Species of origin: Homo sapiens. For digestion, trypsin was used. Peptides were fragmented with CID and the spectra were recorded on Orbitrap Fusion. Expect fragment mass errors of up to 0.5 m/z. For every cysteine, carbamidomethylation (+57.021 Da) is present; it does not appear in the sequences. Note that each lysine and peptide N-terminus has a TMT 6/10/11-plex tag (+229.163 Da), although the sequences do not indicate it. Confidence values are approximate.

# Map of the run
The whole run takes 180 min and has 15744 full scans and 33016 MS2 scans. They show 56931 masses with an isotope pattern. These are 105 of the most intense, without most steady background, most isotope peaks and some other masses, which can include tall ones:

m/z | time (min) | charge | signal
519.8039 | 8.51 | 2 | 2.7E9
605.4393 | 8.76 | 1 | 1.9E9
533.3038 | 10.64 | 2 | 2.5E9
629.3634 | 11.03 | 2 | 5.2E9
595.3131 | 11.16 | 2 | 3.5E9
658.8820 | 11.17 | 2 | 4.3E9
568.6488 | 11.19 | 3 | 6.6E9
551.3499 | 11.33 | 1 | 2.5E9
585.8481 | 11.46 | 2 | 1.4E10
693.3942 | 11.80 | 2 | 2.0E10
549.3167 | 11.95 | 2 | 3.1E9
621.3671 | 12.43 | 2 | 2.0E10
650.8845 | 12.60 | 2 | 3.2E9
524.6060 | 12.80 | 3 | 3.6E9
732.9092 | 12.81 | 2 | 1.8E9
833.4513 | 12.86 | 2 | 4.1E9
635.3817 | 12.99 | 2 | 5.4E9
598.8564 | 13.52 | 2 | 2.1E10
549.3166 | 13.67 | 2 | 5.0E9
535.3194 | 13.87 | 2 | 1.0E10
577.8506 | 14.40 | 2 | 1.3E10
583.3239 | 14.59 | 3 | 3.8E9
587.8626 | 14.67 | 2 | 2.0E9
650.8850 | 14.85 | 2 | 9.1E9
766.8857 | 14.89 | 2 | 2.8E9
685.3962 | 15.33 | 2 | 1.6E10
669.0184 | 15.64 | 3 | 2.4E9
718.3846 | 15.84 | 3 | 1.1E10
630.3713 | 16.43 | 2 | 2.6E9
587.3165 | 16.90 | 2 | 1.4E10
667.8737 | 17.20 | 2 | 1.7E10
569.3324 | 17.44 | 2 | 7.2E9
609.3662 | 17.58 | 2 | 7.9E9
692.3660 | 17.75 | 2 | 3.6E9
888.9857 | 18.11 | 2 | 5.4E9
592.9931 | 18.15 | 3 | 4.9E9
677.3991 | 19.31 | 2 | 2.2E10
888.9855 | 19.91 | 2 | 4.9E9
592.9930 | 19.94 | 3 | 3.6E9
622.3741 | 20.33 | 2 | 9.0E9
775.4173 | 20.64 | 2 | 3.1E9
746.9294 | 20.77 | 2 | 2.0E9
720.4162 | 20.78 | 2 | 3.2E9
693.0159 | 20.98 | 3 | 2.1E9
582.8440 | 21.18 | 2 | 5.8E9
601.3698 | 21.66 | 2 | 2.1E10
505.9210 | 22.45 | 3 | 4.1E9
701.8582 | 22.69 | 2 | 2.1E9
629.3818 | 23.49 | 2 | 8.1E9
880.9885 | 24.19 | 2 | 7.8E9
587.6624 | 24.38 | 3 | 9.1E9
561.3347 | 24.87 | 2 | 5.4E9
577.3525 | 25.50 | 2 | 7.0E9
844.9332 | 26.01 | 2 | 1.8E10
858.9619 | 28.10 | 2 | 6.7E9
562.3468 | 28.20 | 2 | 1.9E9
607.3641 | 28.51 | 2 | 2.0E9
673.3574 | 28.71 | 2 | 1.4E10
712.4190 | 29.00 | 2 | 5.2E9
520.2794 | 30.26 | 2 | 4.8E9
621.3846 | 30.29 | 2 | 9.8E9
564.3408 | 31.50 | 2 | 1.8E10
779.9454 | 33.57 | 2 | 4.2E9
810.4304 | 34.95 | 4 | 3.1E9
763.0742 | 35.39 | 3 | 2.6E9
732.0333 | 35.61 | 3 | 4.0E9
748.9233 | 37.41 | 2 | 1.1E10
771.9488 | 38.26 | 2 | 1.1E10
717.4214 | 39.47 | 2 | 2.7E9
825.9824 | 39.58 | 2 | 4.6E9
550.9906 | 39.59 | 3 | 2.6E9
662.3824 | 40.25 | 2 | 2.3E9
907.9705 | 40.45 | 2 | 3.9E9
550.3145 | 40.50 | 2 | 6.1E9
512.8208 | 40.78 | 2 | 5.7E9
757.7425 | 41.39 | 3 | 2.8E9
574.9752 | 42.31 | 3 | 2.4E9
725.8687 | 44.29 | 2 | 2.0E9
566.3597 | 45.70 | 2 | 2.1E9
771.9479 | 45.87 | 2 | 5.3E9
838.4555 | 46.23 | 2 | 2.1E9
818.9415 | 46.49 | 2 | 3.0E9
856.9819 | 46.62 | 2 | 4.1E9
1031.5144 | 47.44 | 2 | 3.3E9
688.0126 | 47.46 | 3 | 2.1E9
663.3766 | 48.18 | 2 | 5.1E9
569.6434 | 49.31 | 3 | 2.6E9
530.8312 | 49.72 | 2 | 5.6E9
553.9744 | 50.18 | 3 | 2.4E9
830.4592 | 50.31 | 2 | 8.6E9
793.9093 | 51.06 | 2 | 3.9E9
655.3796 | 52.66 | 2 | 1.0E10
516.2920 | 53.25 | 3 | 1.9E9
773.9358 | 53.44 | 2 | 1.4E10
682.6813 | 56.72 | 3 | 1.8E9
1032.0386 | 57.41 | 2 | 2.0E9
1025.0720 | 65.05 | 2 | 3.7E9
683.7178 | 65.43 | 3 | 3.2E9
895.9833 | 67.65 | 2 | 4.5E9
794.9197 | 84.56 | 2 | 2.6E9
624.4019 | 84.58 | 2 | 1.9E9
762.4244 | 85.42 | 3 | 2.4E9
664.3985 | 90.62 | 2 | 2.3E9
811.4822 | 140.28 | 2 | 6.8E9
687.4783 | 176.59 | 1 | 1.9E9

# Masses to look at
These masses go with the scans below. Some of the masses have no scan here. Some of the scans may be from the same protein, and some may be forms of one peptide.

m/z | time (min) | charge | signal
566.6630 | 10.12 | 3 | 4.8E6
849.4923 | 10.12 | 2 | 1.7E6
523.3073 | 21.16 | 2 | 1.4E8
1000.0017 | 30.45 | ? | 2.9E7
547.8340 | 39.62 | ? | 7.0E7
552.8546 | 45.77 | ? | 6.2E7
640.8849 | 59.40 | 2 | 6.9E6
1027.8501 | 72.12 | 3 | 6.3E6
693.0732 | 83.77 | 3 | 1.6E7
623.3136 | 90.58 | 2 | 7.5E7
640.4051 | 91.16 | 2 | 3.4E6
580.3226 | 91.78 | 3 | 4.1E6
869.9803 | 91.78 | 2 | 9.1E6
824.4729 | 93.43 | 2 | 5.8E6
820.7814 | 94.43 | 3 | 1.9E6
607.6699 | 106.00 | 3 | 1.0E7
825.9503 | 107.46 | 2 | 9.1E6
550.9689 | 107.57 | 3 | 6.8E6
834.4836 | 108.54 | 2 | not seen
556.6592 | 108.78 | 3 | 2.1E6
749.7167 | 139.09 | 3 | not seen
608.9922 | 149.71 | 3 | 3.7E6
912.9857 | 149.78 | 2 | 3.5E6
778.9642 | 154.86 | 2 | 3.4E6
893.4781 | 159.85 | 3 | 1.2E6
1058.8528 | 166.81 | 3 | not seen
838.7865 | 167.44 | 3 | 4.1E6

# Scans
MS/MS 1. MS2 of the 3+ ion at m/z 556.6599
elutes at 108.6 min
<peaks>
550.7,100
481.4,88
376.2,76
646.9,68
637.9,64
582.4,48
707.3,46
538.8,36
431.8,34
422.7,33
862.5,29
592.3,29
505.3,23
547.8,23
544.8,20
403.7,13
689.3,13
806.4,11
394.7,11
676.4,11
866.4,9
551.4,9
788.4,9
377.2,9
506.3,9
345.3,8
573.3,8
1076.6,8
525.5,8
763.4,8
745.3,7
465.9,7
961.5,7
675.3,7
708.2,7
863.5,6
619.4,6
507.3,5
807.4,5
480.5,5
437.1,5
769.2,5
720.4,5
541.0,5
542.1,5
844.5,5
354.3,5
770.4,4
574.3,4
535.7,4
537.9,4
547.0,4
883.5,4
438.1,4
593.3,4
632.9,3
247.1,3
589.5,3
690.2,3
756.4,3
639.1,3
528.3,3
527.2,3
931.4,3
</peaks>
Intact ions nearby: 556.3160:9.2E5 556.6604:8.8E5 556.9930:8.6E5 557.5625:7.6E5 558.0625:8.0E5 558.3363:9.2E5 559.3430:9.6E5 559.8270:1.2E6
Putative peptide: YILGSVVDSEK (0.99)
Source protein: Rho guanine nucleotide exchange factor 10 (ARHGEF10, O15013)
Assignments: 354.3 y4++, 376.2 y1, 377.2 y1 13C, 394.7 y5-H2O++, 403.7 y5++, 422.7 b6-H2O++, 431.8 b6++, 481.4 b7++, 505.3 y2, 538.8 b8++, 550.7 p-H2O+++, 582.4 b9++, 592.3 y3, 593.3 y3 13C, 619.4 b3, 637.9 b10-H2O++, 646.9 b10++, 676.4 b4, 689.3 y4-H2O, 690.2 y4-H2O 13C, 707.3 y4, 708.2 y4 13C, 745.3 b5-H2O, 763.4 b5, 788.4 y5-H2O, 806.4 y5, 807.4 y5 13C, 844.5 b6-H2O, 862.5 b6, 863.5 b6 13C, 961.5 b7, 1076.6 b8

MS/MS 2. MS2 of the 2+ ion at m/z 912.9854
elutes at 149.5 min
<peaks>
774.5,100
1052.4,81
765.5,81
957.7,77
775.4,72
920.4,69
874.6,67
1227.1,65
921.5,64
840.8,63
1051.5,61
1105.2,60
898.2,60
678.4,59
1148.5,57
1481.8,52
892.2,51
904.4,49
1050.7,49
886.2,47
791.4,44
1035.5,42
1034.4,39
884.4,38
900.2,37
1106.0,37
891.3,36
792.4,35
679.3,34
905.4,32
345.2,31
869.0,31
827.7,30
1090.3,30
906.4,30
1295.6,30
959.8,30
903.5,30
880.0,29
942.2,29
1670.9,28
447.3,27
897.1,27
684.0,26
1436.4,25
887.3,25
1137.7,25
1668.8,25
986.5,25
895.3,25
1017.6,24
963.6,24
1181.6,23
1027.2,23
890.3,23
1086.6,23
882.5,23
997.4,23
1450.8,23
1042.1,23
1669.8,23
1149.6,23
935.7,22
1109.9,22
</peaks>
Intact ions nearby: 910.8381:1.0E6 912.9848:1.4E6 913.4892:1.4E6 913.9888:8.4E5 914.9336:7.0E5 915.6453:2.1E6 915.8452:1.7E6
Putative peptide: DWFIEMPTEAK (0.99)
Source protein: Microtubule-associated protein 2 (MAP2, P11137)
Assignments: 345.2 b1, 447.3 y2, 678.4 b3, 679.3 b3 13C, 774.5 y5, 791.4 b4, 905.4 y6, 920.4 b5, 1017.6 y7-NH3, 1034.4 y7, 1051.5 b6, 1148.5 b7, 1149.6 b7 13C

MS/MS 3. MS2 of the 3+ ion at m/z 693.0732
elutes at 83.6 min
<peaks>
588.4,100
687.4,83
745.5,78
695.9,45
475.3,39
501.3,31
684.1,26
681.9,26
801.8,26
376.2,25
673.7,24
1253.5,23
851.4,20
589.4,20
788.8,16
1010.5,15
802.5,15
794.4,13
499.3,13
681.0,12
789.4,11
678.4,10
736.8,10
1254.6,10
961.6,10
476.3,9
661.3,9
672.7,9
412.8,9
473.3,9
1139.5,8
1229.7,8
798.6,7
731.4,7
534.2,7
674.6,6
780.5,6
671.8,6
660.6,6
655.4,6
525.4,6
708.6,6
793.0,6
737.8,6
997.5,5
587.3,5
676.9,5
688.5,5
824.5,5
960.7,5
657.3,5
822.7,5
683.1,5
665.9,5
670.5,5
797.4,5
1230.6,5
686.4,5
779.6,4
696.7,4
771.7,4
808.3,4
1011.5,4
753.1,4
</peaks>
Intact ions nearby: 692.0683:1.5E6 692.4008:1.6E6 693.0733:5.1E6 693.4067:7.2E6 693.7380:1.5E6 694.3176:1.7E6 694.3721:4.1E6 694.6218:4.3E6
Putative peptide: TGLPPVTDENHVIVK (0.99)
Source protein: Microtubule-associated protein 2 (MAP2, P11137)
Assignments: 376.2 y1, 412.8 y5++, 473.3 a3, 475.3 y2, 476.3 y2 13C, 501.3 b3, 534.2 y7++, 588.4 y3, 589.4 y3 13C, 670.5 y4-NH3, 678.4 b5-NH3, 695.9 b11++, 731.4 y11-H2O++, 745.5 b12++, 788.8 y12++, 794.4 b6, 801.8 b13++, 824.5 y5, 851.4 b14++, 1010.5 b8, 1011.5 b8 13C, 1139.5 b9, 1253.5 b10, 1254.6 b10 13C

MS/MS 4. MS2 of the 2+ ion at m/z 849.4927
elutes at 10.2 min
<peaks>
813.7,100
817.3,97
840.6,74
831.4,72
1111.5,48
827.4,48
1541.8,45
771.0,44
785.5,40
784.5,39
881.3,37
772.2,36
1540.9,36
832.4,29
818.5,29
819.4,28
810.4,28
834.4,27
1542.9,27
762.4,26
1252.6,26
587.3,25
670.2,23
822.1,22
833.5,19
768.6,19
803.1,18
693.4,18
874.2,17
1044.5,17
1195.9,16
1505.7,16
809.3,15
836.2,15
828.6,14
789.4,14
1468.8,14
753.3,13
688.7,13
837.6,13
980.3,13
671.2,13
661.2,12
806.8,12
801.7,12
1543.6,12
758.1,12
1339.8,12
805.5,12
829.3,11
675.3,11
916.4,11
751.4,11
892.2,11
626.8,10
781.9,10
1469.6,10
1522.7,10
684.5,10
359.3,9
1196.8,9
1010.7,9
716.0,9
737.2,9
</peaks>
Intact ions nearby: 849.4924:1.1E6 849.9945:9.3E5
Putative peptide: KTEVQAHSPSR (0.98)
Source protein: Microtubule-associated protein 2 (MAP2, P11137)
Assignments: 587.3 b1, 626.8 b7++, 762.4 b10++, 789.4 a3, 817.3 b3, 840.6 p-H2O++, 881.3 y8, 916.4 b4, 1044.5 b5, 1111.5 y10, 1252.6 b7, 1339.8 b8, 1505.7 b10-H2O

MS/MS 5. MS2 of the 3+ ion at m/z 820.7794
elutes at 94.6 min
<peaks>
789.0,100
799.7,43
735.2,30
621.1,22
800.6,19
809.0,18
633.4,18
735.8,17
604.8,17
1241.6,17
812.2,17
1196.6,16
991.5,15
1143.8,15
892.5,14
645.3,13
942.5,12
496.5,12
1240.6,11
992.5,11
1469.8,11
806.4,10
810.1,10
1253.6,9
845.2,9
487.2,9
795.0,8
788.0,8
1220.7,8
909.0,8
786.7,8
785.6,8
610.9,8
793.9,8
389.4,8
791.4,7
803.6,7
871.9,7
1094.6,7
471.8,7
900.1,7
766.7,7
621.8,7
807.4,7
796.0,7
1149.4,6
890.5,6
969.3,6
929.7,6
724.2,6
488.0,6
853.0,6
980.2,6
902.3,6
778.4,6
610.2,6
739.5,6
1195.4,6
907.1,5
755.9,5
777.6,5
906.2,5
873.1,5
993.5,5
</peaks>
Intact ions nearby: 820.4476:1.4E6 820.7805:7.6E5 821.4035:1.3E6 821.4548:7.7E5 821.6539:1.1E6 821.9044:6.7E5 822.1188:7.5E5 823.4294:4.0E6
Putative peptide: HPEAILTPMPEGLSQQQ[+0.9840]VVR (0.10); alternatively HPEAILTPMPEGLSQQ[+0.9840]QVVR (0.05); alternatively HPEAILTPMPEGLSQ[+0.9840]QQVVR (0.05); alternatively HPEAILTPMPEGLSQQQVVR with an M+1 precursor (0.05); alternatively something unlisted (0.75)
Source protein: Rho guanine nucleotide exchange factor 10 (ARHGEF10, O15013), if the peptide is right
Assignments for the first candidate: 389.4 b5++, 496.5 b7++, 621.1 y11++, 735.2 y13++, 799.7 b13-H2O++, 845.2 y7, 890.5 b6, 980.2 b16++, 991.5 b7, 992.5 b7 13C, 1143.8 b19++, 1241.6 y11, 1469.8 y13

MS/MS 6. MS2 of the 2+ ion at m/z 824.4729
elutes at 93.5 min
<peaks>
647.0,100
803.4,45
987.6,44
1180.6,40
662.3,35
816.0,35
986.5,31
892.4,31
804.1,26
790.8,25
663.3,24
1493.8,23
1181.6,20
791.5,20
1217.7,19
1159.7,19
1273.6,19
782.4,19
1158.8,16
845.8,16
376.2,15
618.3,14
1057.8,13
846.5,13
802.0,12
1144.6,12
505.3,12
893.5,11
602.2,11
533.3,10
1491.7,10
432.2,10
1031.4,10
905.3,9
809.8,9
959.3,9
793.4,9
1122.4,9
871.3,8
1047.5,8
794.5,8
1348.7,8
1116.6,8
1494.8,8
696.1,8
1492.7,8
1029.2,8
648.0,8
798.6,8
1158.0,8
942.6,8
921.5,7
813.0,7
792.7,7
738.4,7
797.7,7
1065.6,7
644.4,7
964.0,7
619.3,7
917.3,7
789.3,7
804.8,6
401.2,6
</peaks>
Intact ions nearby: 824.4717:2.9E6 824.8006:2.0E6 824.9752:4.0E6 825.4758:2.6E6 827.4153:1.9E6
Putative peptide: AMTEPSALIEK (0.99)
Source protein: Microtubule-associated protein 2 (MAP2, P11137)
Assignments: 376.2 y1, 432.2 b2, 505.3 y2, 533.3 b3, 618.3 y3, 619.3 y3 13C, 644.4 b4-H2O, 662.3 b4, 816.0 p-H2O++, 846.5 b6, 917.3 b7, 986.5 y7

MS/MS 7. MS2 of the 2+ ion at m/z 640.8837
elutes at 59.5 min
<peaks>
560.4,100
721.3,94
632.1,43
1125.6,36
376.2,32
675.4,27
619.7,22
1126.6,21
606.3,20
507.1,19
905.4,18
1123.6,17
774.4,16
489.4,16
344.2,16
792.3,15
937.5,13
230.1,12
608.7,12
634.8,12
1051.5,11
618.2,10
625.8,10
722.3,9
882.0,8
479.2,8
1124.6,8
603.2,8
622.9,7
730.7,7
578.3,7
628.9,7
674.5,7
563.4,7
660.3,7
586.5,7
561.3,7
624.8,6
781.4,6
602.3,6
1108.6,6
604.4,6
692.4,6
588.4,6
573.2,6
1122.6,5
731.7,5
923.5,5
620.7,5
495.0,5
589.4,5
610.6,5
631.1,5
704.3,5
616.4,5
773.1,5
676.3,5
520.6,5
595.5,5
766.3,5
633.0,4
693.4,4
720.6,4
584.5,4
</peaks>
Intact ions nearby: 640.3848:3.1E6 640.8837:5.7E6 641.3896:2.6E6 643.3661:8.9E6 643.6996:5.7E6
Putative peptide: NYVDALK (0.99)
Source protein: Rho guanine nucleotide exchange factor 10 (ARHGEF10, O15013)
Assignments: 344.2 b1, 376.2 y1, 479.2 a2, 489.4 y2, 507.1 b2, 560.4 y3, 561.3 y3 13C, 578.3 a3, 588.4 b3-H2O, 606.3 b3, 632.1 p-H2O++, 675.4 y4, 676.3 y4 13C, 704.3 b4-NH3, 721.3 b4, 722.3 b4 13C, 774.4 y5, 792.3 b5, 905.4 b6, 937.5 y6

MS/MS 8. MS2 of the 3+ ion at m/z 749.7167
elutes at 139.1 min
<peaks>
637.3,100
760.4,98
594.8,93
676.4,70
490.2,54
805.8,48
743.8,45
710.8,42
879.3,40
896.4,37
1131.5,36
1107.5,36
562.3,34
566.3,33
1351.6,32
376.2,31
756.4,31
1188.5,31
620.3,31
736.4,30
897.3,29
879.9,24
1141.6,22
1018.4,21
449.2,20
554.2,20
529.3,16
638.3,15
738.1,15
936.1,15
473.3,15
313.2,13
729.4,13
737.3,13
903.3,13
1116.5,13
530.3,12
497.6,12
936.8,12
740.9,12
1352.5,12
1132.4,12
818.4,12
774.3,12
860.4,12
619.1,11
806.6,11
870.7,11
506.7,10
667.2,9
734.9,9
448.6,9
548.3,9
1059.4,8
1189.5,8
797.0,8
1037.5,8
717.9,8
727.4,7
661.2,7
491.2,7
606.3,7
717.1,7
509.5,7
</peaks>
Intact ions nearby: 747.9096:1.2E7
Putative peptide: TDSQLEDLGYCVFNK (0.99)
Source protein: Microtubule-associated protein 2 (MAP2, P11137)
Assignments: 376.2 y1, 473.3 y2-NH3, 490.2 y2, 491.2 y2 13C, 509.5 b7++, 566.3 b8++, 594.8 b9++, 606.3 y8-H2O++, 620.3 y3-NH3, 637.3 y3, 638.3 y3 13C, 661.2 b4, 676.4 b10++, 736.4 y4, 743.8 p-H2O+++, 756.4 b11++, 774.3 b5, 797.0 b12-H2O++, 805.8 b12++, 879.3 b13++, 896.4 y5, 903.3 b6, 936.8 b14++, 1018.4 b7, 1059.4 y6, 1116.5 y7, 1131.5 b8, 1132.4 b8 13C, 1188.5 b9, 1189.5 b9 13C, 1351.6 b10, 1352.5 b10 13C

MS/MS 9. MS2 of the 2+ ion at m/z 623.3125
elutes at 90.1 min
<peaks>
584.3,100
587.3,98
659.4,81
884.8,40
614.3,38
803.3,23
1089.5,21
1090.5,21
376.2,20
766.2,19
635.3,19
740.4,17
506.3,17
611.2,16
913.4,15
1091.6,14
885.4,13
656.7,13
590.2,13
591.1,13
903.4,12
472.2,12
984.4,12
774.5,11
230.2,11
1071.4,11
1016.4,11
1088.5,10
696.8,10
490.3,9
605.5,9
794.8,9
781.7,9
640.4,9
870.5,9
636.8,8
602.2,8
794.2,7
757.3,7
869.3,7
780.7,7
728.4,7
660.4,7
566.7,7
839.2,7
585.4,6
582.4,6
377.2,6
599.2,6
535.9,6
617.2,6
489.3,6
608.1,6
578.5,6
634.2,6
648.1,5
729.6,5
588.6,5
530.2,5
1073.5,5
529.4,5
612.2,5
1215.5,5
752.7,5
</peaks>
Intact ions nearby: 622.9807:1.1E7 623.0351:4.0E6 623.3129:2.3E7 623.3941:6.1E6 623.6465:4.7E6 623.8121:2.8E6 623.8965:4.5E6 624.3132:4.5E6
Putative peptide: FEEMFASR (0.90)
Source protein: RNA guanine-N7 methyltransferase activating subunit (RAMAC, Q9BTL3) (or a close relative)
Assignments: 377.2 b1, 506.3 b2, 611.2 y5, 612.2 y5 13C, 614.3 p-H2O++, 617.2 b3-H2O, 635.3 b3, 740.4 y6, 766.2 b4, 869.3 y7, 885.4 a5, 913.4 b5, 984.4 b6, 1071.4 b7

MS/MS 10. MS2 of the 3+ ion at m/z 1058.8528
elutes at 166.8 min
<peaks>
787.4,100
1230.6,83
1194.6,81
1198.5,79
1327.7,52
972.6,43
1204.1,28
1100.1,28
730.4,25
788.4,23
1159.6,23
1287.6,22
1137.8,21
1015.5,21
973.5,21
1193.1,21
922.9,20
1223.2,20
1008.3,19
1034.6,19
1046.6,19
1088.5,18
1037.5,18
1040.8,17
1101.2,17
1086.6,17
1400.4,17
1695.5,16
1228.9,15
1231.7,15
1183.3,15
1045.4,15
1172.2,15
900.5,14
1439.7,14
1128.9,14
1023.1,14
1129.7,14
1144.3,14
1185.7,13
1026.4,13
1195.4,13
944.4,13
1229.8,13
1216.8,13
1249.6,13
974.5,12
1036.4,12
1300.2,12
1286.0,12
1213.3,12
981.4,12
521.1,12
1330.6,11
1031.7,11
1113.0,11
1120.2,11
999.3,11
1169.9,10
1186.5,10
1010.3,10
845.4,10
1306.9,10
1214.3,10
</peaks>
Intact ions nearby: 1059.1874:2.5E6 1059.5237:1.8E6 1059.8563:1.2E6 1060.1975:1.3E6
Putative peptide: MGIGLGSENAAGPCNWDEADIGPWAK (0.90)
Source protein: Melanoma-associated antigen D2 (MAGED2, Q9UNF1)
Assignments: 730.4 y4, 787.4 y5, 788.4 y5 13C, 845.4 b7, 900.5 y6, 922.9 b16++, 944.4 y14++, 972.6 y15++, 1015.5 y7, 1086.6 y8, 1088.5 b9, 1159.6 b10, 1185.7 b21-H2O++, 1194.6 b21++, 1223.2 b22++, 1230.6 b11, 1231.7 b11 13C, 1287.6 b12, 1330.6 y10, 1400.4 b25++

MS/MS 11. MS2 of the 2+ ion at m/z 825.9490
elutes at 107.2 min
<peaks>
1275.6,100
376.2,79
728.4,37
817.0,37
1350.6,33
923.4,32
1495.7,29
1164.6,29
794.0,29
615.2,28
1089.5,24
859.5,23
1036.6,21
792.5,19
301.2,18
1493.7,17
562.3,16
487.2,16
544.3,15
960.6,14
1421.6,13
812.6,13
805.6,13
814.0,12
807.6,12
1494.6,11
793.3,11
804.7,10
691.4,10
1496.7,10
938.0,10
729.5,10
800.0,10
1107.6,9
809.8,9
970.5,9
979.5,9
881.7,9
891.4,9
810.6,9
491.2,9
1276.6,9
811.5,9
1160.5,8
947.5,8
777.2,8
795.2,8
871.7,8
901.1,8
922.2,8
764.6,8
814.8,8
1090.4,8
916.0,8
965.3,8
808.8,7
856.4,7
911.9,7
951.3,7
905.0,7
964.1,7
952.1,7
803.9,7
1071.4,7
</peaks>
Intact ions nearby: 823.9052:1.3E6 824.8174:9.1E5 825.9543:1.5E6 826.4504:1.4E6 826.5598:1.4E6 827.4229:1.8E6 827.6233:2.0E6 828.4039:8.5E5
Putative peptide: AWGAIMTEADK (0.99)
Source protein: Protein kinase C and casein kinase substrate in neurons protein 1 (PACSIN1, Q9BY11)
Assignments: 301.2 b1, 376.2 y1, 487.2 b2, 491.2 y2, 544.3 b3, 562.3 y3, 615.2 b4, 691.4 y4, 728.4 b5, 729.5 b5 13C, 792.5 y5, 793.3 y5 13C, 817.0 p-H2O++, 859.5 b6, 923.4 y6, 960.6 b7, 1036.6 y7, 1071.4 b8-H2O, 1089.5 b8, 1090.4 b8 13C, 1107.6 y8, 1160.5 b9, 1164.6 y9, 1275.6 b10, 1276.6 b10 13C, 1350.6 y10

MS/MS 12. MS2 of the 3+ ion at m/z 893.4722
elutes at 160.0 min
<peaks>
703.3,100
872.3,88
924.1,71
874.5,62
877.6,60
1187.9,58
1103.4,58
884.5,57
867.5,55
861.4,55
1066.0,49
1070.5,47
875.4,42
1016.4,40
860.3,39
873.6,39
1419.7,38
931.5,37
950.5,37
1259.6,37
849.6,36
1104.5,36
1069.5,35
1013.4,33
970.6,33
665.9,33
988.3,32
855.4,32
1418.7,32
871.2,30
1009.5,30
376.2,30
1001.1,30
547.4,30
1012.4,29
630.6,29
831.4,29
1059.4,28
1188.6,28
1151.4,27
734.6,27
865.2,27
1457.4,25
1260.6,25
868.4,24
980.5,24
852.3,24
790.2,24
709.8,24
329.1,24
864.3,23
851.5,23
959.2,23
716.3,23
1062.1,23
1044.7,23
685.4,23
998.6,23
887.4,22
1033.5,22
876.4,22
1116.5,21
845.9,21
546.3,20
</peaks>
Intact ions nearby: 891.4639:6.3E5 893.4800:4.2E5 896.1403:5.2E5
Putative peptide: NEIVTETSPFAPAFLQPDDK with an M+1 precursor (0.90)
Source protein: Microtubule-associated protein 2 (MAP2, P11137)
Assignments: 376.2 y1, 546.3 y7++, 665.9 y10++, 685.4 b4, 703.3 y4, 709.8 b11++, 831.4 y5, 867.5 b14++, 924.1 b15++, 988.3 b16++, 1016.4 b7, 1103.4 b8 or y18++, 1151.4 b19++, 1259.6 y9, 1260.6 y9 13C, 1418.7 b11

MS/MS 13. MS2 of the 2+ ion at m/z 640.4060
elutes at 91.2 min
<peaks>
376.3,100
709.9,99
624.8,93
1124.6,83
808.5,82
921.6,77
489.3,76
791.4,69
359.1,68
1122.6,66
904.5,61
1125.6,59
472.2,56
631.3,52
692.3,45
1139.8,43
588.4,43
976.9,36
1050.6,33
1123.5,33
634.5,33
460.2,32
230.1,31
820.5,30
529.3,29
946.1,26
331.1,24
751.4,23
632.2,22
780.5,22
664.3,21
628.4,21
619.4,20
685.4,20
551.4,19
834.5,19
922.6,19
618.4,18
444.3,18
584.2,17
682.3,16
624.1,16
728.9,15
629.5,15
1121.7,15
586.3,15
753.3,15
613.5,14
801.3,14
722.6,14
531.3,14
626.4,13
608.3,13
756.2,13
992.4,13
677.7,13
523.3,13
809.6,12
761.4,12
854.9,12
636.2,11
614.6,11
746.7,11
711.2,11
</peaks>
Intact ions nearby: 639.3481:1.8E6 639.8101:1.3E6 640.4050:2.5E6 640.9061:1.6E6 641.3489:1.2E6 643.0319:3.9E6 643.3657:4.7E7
Putative peptide: ELGYVLK (0.99)
Source protein: Protein Wnt-7a (WNT7A, O00755)
Assignments: 331.1 a1, 359.1 b1, 376.3 y1, 444.3 a2, 472.2 b2, 489.3 y2, 529.3 b3, 588.4 y3, 631.3 p-H2O++, 664.3 a4, 692.3 b4, 751.4 y4, 791.4 b5, 808.5 y5, 809.6 y5 13C, 904.5 b6, 921.6 y6, 922.6 y6 13C

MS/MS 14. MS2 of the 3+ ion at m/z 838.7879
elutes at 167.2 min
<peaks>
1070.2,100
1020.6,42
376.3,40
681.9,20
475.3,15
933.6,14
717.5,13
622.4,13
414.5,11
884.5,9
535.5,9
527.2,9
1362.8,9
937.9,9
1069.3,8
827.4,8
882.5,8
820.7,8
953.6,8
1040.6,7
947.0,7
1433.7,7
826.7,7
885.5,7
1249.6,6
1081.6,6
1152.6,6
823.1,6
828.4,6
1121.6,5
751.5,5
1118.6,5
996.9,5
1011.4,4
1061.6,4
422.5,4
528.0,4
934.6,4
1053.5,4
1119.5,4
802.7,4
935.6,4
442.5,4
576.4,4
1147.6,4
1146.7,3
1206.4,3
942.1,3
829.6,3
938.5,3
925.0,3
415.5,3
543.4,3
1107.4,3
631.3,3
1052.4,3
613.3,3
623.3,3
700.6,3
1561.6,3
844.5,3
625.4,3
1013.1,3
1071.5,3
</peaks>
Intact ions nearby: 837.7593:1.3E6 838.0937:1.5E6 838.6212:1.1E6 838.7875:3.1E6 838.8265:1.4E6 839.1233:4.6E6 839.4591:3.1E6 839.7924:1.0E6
Putative peptide: AIQDYLSTQLAQDSEFVK (0.99)
Source protein: Phosphatidylinositol 3,4,5-trisphosphate 5-phosphatase 1 (INPP5D, Q92835)
Assignments: 376.3 y1, 475.3 y2, 622.4 y3, 623.3 y3 13C, 681.9 b10++, 717.5 b11++, 751.5 y4, 882.5 b14++, 933.6 b6, 934.6 b6 13C, 937.9 b15-H2O++, 947.0 b15++, 953.6 y6, 1020.6 b7 or b16++, 1070.2 b17++, 1081.6 y7, 1121.6 b8, 1152.6 y8, 1249.6 b9, 1362.8 b10, 1433.7 b11

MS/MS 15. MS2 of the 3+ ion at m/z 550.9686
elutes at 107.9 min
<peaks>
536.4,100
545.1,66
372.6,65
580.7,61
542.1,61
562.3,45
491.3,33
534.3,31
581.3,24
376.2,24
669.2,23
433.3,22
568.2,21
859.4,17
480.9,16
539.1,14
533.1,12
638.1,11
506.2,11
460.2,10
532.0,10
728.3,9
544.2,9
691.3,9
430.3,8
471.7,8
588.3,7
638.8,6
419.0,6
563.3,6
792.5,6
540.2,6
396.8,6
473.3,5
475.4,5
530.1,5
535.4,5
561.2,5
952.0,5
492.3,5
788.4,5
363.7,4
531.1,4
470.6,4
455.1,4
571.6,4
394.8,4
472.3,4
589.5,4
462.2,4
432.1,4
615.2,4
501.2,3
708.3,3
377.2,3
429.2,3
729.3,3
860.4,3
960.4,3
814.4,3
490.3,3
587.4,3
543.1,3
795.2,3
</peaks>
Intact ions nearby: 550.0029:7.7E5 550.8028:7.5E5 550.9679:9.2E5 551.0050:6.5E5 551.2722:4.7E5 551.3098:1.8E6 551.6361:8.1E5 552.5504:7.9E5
Same neutral mass as scan 11, in a different charge state. Shared peaks include that scan's b5, b6, b7, y1, y2, y3, y4 and y5.
Putative peptide: AWGAIMTEADK (0.99)
Source protein: Protein kinase C and casein kinase substrate in neurons protein 1 (PACSIN1, Q9BY11)
Assignments: 376.2 y1, 377.2 y1 13C, 396.8 y5++, 430.3 b6++, 462.2 y6++, 471.7 b7-H2O++, 480.9 b7++, 491.3 y2, 492.3 y2 13C, 536.4 b8-H2O++, 544.2 b3, 562.3 y3, 563.3 y3 13C, 580.7 b9++, 615.2 b4, 638.1 b10++, 691.3 y4, 728.3 b5, 729.3 b5 13C, 792.5 y5, 859.4 b6, 860.4 b6 13C, 960.4 b7

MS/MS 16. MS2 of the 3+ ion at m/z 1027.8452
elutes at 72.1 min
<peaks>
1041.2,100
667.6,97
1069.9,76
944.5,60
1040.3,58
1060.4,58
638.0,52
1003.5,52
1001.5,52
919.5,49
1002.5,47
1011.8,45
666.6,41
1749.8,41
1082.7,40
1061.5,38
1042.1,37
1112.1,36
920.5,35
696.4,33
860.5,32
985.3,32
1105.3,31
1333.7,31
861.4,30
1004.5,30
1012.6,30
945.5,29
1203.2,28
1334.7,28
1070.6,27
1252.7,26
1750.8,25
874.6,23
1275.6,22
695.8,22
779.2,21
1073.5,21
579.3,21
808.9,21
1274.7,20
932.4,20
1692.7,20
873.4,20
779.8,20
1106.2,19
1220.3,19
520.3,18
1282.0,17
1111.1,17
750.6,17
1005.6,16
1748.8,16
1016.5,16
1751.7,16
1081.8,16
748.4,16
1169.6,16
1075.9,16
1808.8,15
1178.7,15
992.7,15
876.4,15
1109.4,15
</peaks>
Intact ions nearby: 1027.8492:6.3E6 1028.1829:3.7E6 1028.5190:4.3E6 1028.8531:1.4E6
Putative peptide: unidentified

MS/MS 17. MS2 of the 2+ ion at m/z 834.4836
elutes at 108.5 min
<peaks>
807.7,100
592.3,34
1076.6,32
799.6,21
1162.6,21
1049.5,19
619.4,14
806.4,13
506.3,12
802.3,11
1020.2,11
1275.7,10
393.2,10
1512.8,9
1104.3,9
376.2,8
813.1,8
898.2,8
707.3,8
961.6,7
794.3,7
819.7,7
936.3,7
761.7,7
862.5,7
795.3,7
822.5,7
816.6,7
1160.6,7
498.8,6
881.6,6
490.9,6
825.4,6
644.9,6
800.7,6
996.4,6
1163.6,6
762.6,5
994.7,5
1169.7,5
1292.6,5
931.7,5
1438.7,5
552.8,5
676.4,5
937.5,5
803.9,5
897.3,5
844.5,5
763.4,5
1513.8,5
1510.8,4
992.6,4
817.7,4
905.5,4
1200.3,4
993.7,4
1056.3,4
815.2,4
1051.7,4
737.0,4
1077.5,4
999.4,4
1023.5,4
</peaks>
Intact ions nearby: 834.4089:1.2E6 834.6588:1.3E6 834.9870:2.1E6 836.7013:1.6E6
The same neutral mass as scan 1, at another charge and at about the same time. Recurring here: that scan's b5, b6, b7, b8, y1, y3, y4 and y5.
Putative peptide: YILGSVVDSEK (0.99)
Source protein: Rho guanine nucleotide exchange factor 10 (ARHGEF10, O15013)
Assignments: 376.2 y1, 393.2 b1, 506.3 b2, 592.3 y3, 619.4 b3, 676.4 b4, 707.3 y4, 763.4 b5, 806.4 y5, 825.4 p-H2O++, 844.5 b6-H2O, 862.5 b6, 905.5 y6, 961.6 b7, 992.6 y7, 1049.5 y8, 1076.6 b8, 1077.5 b8 13C, 1162.6 y9, 1163.6 b9, 1275.7 y10, 1292.6 b10

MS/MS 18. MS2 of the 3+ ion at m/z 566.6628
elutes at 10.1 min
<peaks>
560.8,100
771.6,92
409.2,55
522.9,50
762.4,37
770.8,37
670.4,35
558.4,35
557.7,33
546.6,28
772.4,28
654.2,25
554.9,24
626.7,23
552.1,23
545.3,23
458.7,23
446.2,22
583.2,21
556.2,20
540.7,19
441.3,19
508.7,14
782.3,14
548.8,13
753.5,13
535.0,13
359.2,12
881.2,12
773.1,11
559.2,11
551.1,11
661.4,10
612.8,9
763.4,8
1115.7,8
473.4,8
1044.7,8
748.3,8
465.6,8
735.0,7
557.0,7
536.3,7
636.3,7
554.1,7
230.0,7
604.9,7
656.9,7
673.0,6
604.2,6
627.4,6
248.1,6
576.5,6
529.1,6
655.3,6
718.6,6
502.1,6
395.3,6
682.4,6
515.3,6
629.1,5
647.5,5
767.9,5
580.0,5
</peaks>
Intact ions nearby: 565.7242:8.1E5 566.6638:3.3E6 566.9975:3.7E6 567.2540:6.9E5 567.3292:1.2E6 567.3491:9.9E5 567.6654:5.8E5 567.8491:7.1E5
The same neutral mass as scan 4, at another charge and at about the same time. Recurring here: scan 4's b5, b7++, b10++ and y8.
Putative peptide: KTEVQAHSPSR (0.99)
Source protein: Microtubule-associated protein 2 (MAP2, P11137)
Assignments: 359.2 y3, 409.2 b3++, 441.3 y8++, 446.2 y4, 458.7 b4++, 508.7 b10+++, 522.9 b5++, 556.2 y10++, 558.4 b6++, 560.8 p-H2O+++, 583.2 y5, 626.7 b7++, 654.2 y6, 655.3 y6 13C, 661.4 b8-H2O++, 670.4 b8++, 753.5 b10-H2O++, 762.4 b10++, 782.3 y7, 881.2 y8, 1044.7 b5, 1115.7 b6

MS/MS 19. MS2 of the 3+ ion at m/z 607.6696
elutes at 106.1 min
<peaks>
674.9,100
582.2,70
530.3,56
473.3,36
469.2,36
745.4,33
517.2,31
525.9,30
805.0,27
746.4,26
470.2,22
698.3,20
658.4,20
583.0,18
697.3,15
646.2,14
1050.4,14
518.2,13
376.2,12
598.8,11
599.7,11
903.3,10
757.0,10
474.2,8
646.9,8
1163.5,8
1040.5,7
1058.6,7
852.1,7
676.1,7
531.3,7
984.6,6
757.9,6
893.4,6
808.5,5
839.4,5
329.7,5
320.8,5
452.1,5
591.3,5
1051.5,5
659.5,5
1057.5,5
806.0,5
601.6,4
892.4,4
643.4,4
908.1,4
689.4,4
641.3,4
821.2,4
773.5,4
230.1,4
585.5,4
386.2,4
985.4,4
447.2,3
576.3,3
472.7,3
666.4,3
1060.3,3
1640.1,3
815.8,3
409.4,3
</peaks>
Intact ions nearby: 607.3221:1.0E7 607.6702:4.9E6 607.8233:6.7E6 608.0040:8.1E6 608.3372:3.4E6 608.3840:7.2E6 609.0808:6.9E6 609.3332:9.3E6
Putative peptide: ADVQMEFIQGPK (0.99)
Source protein: Microtubule-associated protein 2 (MAP2, P11137)
Assignments: 329.7 y4++, 376.2 y1, 386.2 y5++, 452.1 b6++, 473.3 y2, 474.2 y2 13C, 517.2 b7-H2O++ or b7-NH3++, 525.9 b7++, 530.3 y3, 531.3 y3 13C, 582.2 b8++, 601.6 p-H2O+++, 641.3 y4-NH3, 643.4 b4, 646.2 b9++, 658.4 y4, 659.5 y4 13C, 674.9 b10++, 903.3 b6, 1050.4 b7, 1051.5 b7 13C, 1163.5 b8

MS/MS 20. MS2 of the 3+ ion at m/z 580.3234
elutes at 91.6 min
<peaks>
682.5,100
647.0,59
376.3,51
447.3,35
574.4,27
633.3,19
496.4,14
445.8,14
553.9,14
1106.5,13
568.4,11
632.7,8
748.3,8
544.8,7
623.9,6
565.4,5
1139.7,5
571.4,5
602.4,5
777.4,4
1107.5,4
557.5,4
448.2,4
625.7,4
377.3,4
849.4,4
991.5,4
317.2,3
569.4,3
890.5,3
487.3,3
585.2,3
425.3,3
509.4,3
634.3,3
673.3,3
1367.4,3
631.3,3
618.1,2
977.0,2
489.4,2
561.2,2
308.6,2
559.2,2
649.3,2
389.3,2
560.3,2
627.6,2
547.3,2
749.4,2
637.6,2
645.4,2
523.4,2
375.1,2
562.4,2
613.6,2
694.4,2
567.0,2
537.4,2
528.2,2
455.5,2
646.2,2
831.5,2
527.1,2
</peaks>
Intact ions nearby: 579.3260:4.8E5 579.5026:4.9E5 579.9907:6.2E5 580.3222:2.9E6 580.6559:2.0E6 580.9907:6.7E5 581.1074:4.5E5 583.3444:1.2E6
Putative peptide: AYGQQLTDWAK (0.99)
Source protein: Protein kinase C and casein kinase substrate in neurons protein 1 (PACSIN1, Q9BY11)
Assignments: 317.2 y3++, 376.3 y1, 377.3 y1 13C, 389.3 b5++, 425.3 y5++, 445.8 b6++, 447.3 y2, 448.2 y2 13C, 496.4 b7++, 553.9 b8++, 574.4 p-H2O+++, 631.3 b4-H2O, 633.3 y3, 634.3 y3 13C, 647.0 b9++, 649.3 b4, 673.3 b10-H2O++, 682.5 b10++, 748.3 y4, 749.4 y4 13C, 777.4 b5, 849.4 y5, 890.5 b6, 991.5 b7, 1106.5 b8, 1107.5 b8 13C

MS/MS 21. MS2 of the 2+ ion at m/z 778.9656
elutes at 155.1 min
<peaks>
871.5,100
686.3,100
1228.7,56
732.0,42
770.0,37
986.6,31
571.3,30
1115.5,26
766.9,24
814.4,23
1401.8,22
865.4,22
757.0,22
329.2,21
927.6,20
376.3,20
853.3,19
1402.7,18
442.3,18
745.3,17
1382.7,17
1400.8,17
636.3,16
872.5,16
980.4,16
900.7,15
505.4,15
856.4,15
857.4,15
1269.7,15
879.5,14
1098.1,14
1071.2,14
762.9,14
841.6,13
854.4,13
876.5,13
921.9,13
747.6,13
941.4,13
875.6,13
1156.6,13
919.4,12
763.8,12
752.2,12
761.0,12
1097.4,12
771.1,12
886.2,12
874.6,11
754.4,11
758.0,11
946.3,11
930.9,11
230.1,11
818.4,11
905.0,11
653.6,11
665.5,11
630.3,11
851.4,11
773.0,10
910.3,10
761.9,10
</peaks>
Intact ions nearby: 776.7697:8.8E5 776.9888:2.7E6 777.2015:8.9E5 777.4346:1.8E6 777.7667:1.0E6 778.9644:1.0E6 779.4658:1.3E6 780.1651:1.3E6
Putative peptide: VLEDQLTQILR (0.99)
Source protein: Probable E3 ubiquitin-protein ligase HECTD4 (HECTD4, Q9Y4D8)
Assignments: 329.2 b1, 442.3 b2, 571.3 b3, 630.3 y5, 686.3 b4, 770.0 p-H2O++, 814.4 b5, 871.5 y7, 872.5 y7 13C, 927.6 b6, 986.6 y8, 1115.5 y9, 1156.6 b8, 1228.7 y10, 1269.7 b9, 1382.7 b10

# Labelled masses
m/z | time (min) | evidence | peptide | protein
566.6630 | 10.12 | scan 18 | KTEVQAHSPSR | MAP2
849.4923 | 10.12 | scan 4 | KTEVQAHSPSR | MAP2
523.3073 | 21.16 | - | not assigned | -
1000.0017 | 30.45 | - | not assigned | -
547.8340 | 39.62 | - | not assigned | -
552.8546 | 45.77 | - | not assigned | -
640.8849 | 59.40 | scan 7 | NYVDALK | ARHGEF10
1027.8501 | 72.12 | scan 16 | not assigned | -
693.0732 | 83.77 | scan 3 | TGLPPVTDENHVIVK | MAP2
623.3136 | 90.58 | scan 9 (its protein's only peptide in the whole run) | FEEMFASR | RAMAC (or a close relative) (rests on one peptide)
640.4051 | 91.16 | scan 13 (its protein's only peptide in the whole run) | ELGYVLK | WNT7A (rests on one peptide)
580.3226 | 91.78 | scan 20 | AYGQQLTDWAK | PACSIN1
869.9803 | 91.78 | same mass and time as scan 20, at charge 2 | AYGQQLTDWAK | PACSIN1
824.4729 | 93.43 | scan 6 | AMTEPSALIEK | MAP2
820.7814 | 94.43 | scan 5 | HPEAILTPMPEGLSQQQ[+0.9840]VVR (only a guess) | ARHGEF10, if the peptide is right
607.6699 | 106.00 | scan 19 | ADVQMEFIQGPK | MAP2
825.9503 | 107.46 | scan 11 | AWGAIMTEADK | PACSIN1
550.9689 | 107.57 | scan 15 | AWGAIMTEADK | PACSIN1
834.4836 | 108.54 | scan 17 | YILGSVVDSEK | ARHGEF10
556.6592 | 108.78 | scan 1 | YILGSVVDSEK | ARHGEF10
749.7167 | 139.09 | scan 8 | TDSQLEDLGYCVFNK | MAP2
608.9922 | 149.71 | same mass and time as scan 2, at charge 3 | DWFIEMPTEAK | MAP2
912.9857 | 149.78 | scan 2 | DWFIEMPTEAK | MAP2
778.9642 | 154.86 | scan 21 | VLEDQLTQILR | HECTD4
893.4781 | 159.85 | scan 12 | NEIVTETSPFAPAFLQPDDK with an M+1 precursor | MAP2
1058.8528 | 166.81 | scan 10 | MGIGLGSENAAGPCNWDEADIGPWAK | MAGED2
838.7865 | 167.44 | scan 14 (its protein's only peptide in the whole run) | AIQDYLSTQLAQDSEFVK | INPP5D (rests on one peptide)

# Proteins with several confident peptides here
- Scans 1, 7 and 17: 2 peptides of Rho guanine nucleotide exchange factor 10 (ARHGEF10, O15013). These scans cover residues 424-441 of its 1369 residues. Scan 5 may belong here too.
- Scans 2, 3, 4, 6, 8, 12, 18 and 19: 7 peptides of Microtubule-associated protein 2 (MAP2, P11137). These scans cover residues 264-274, 331-350, 520-530, 845-874, 1190-1201 and 1473-1483 of its 1827 residues.
- Scans 11, 15 and 20: 2 peptides of Protein kinase C and casein kinase substrate in neurons protein 1 (PACSIN1, Q9BY11). These scans cover residues 55-65 and 83-93 of its 444 residues.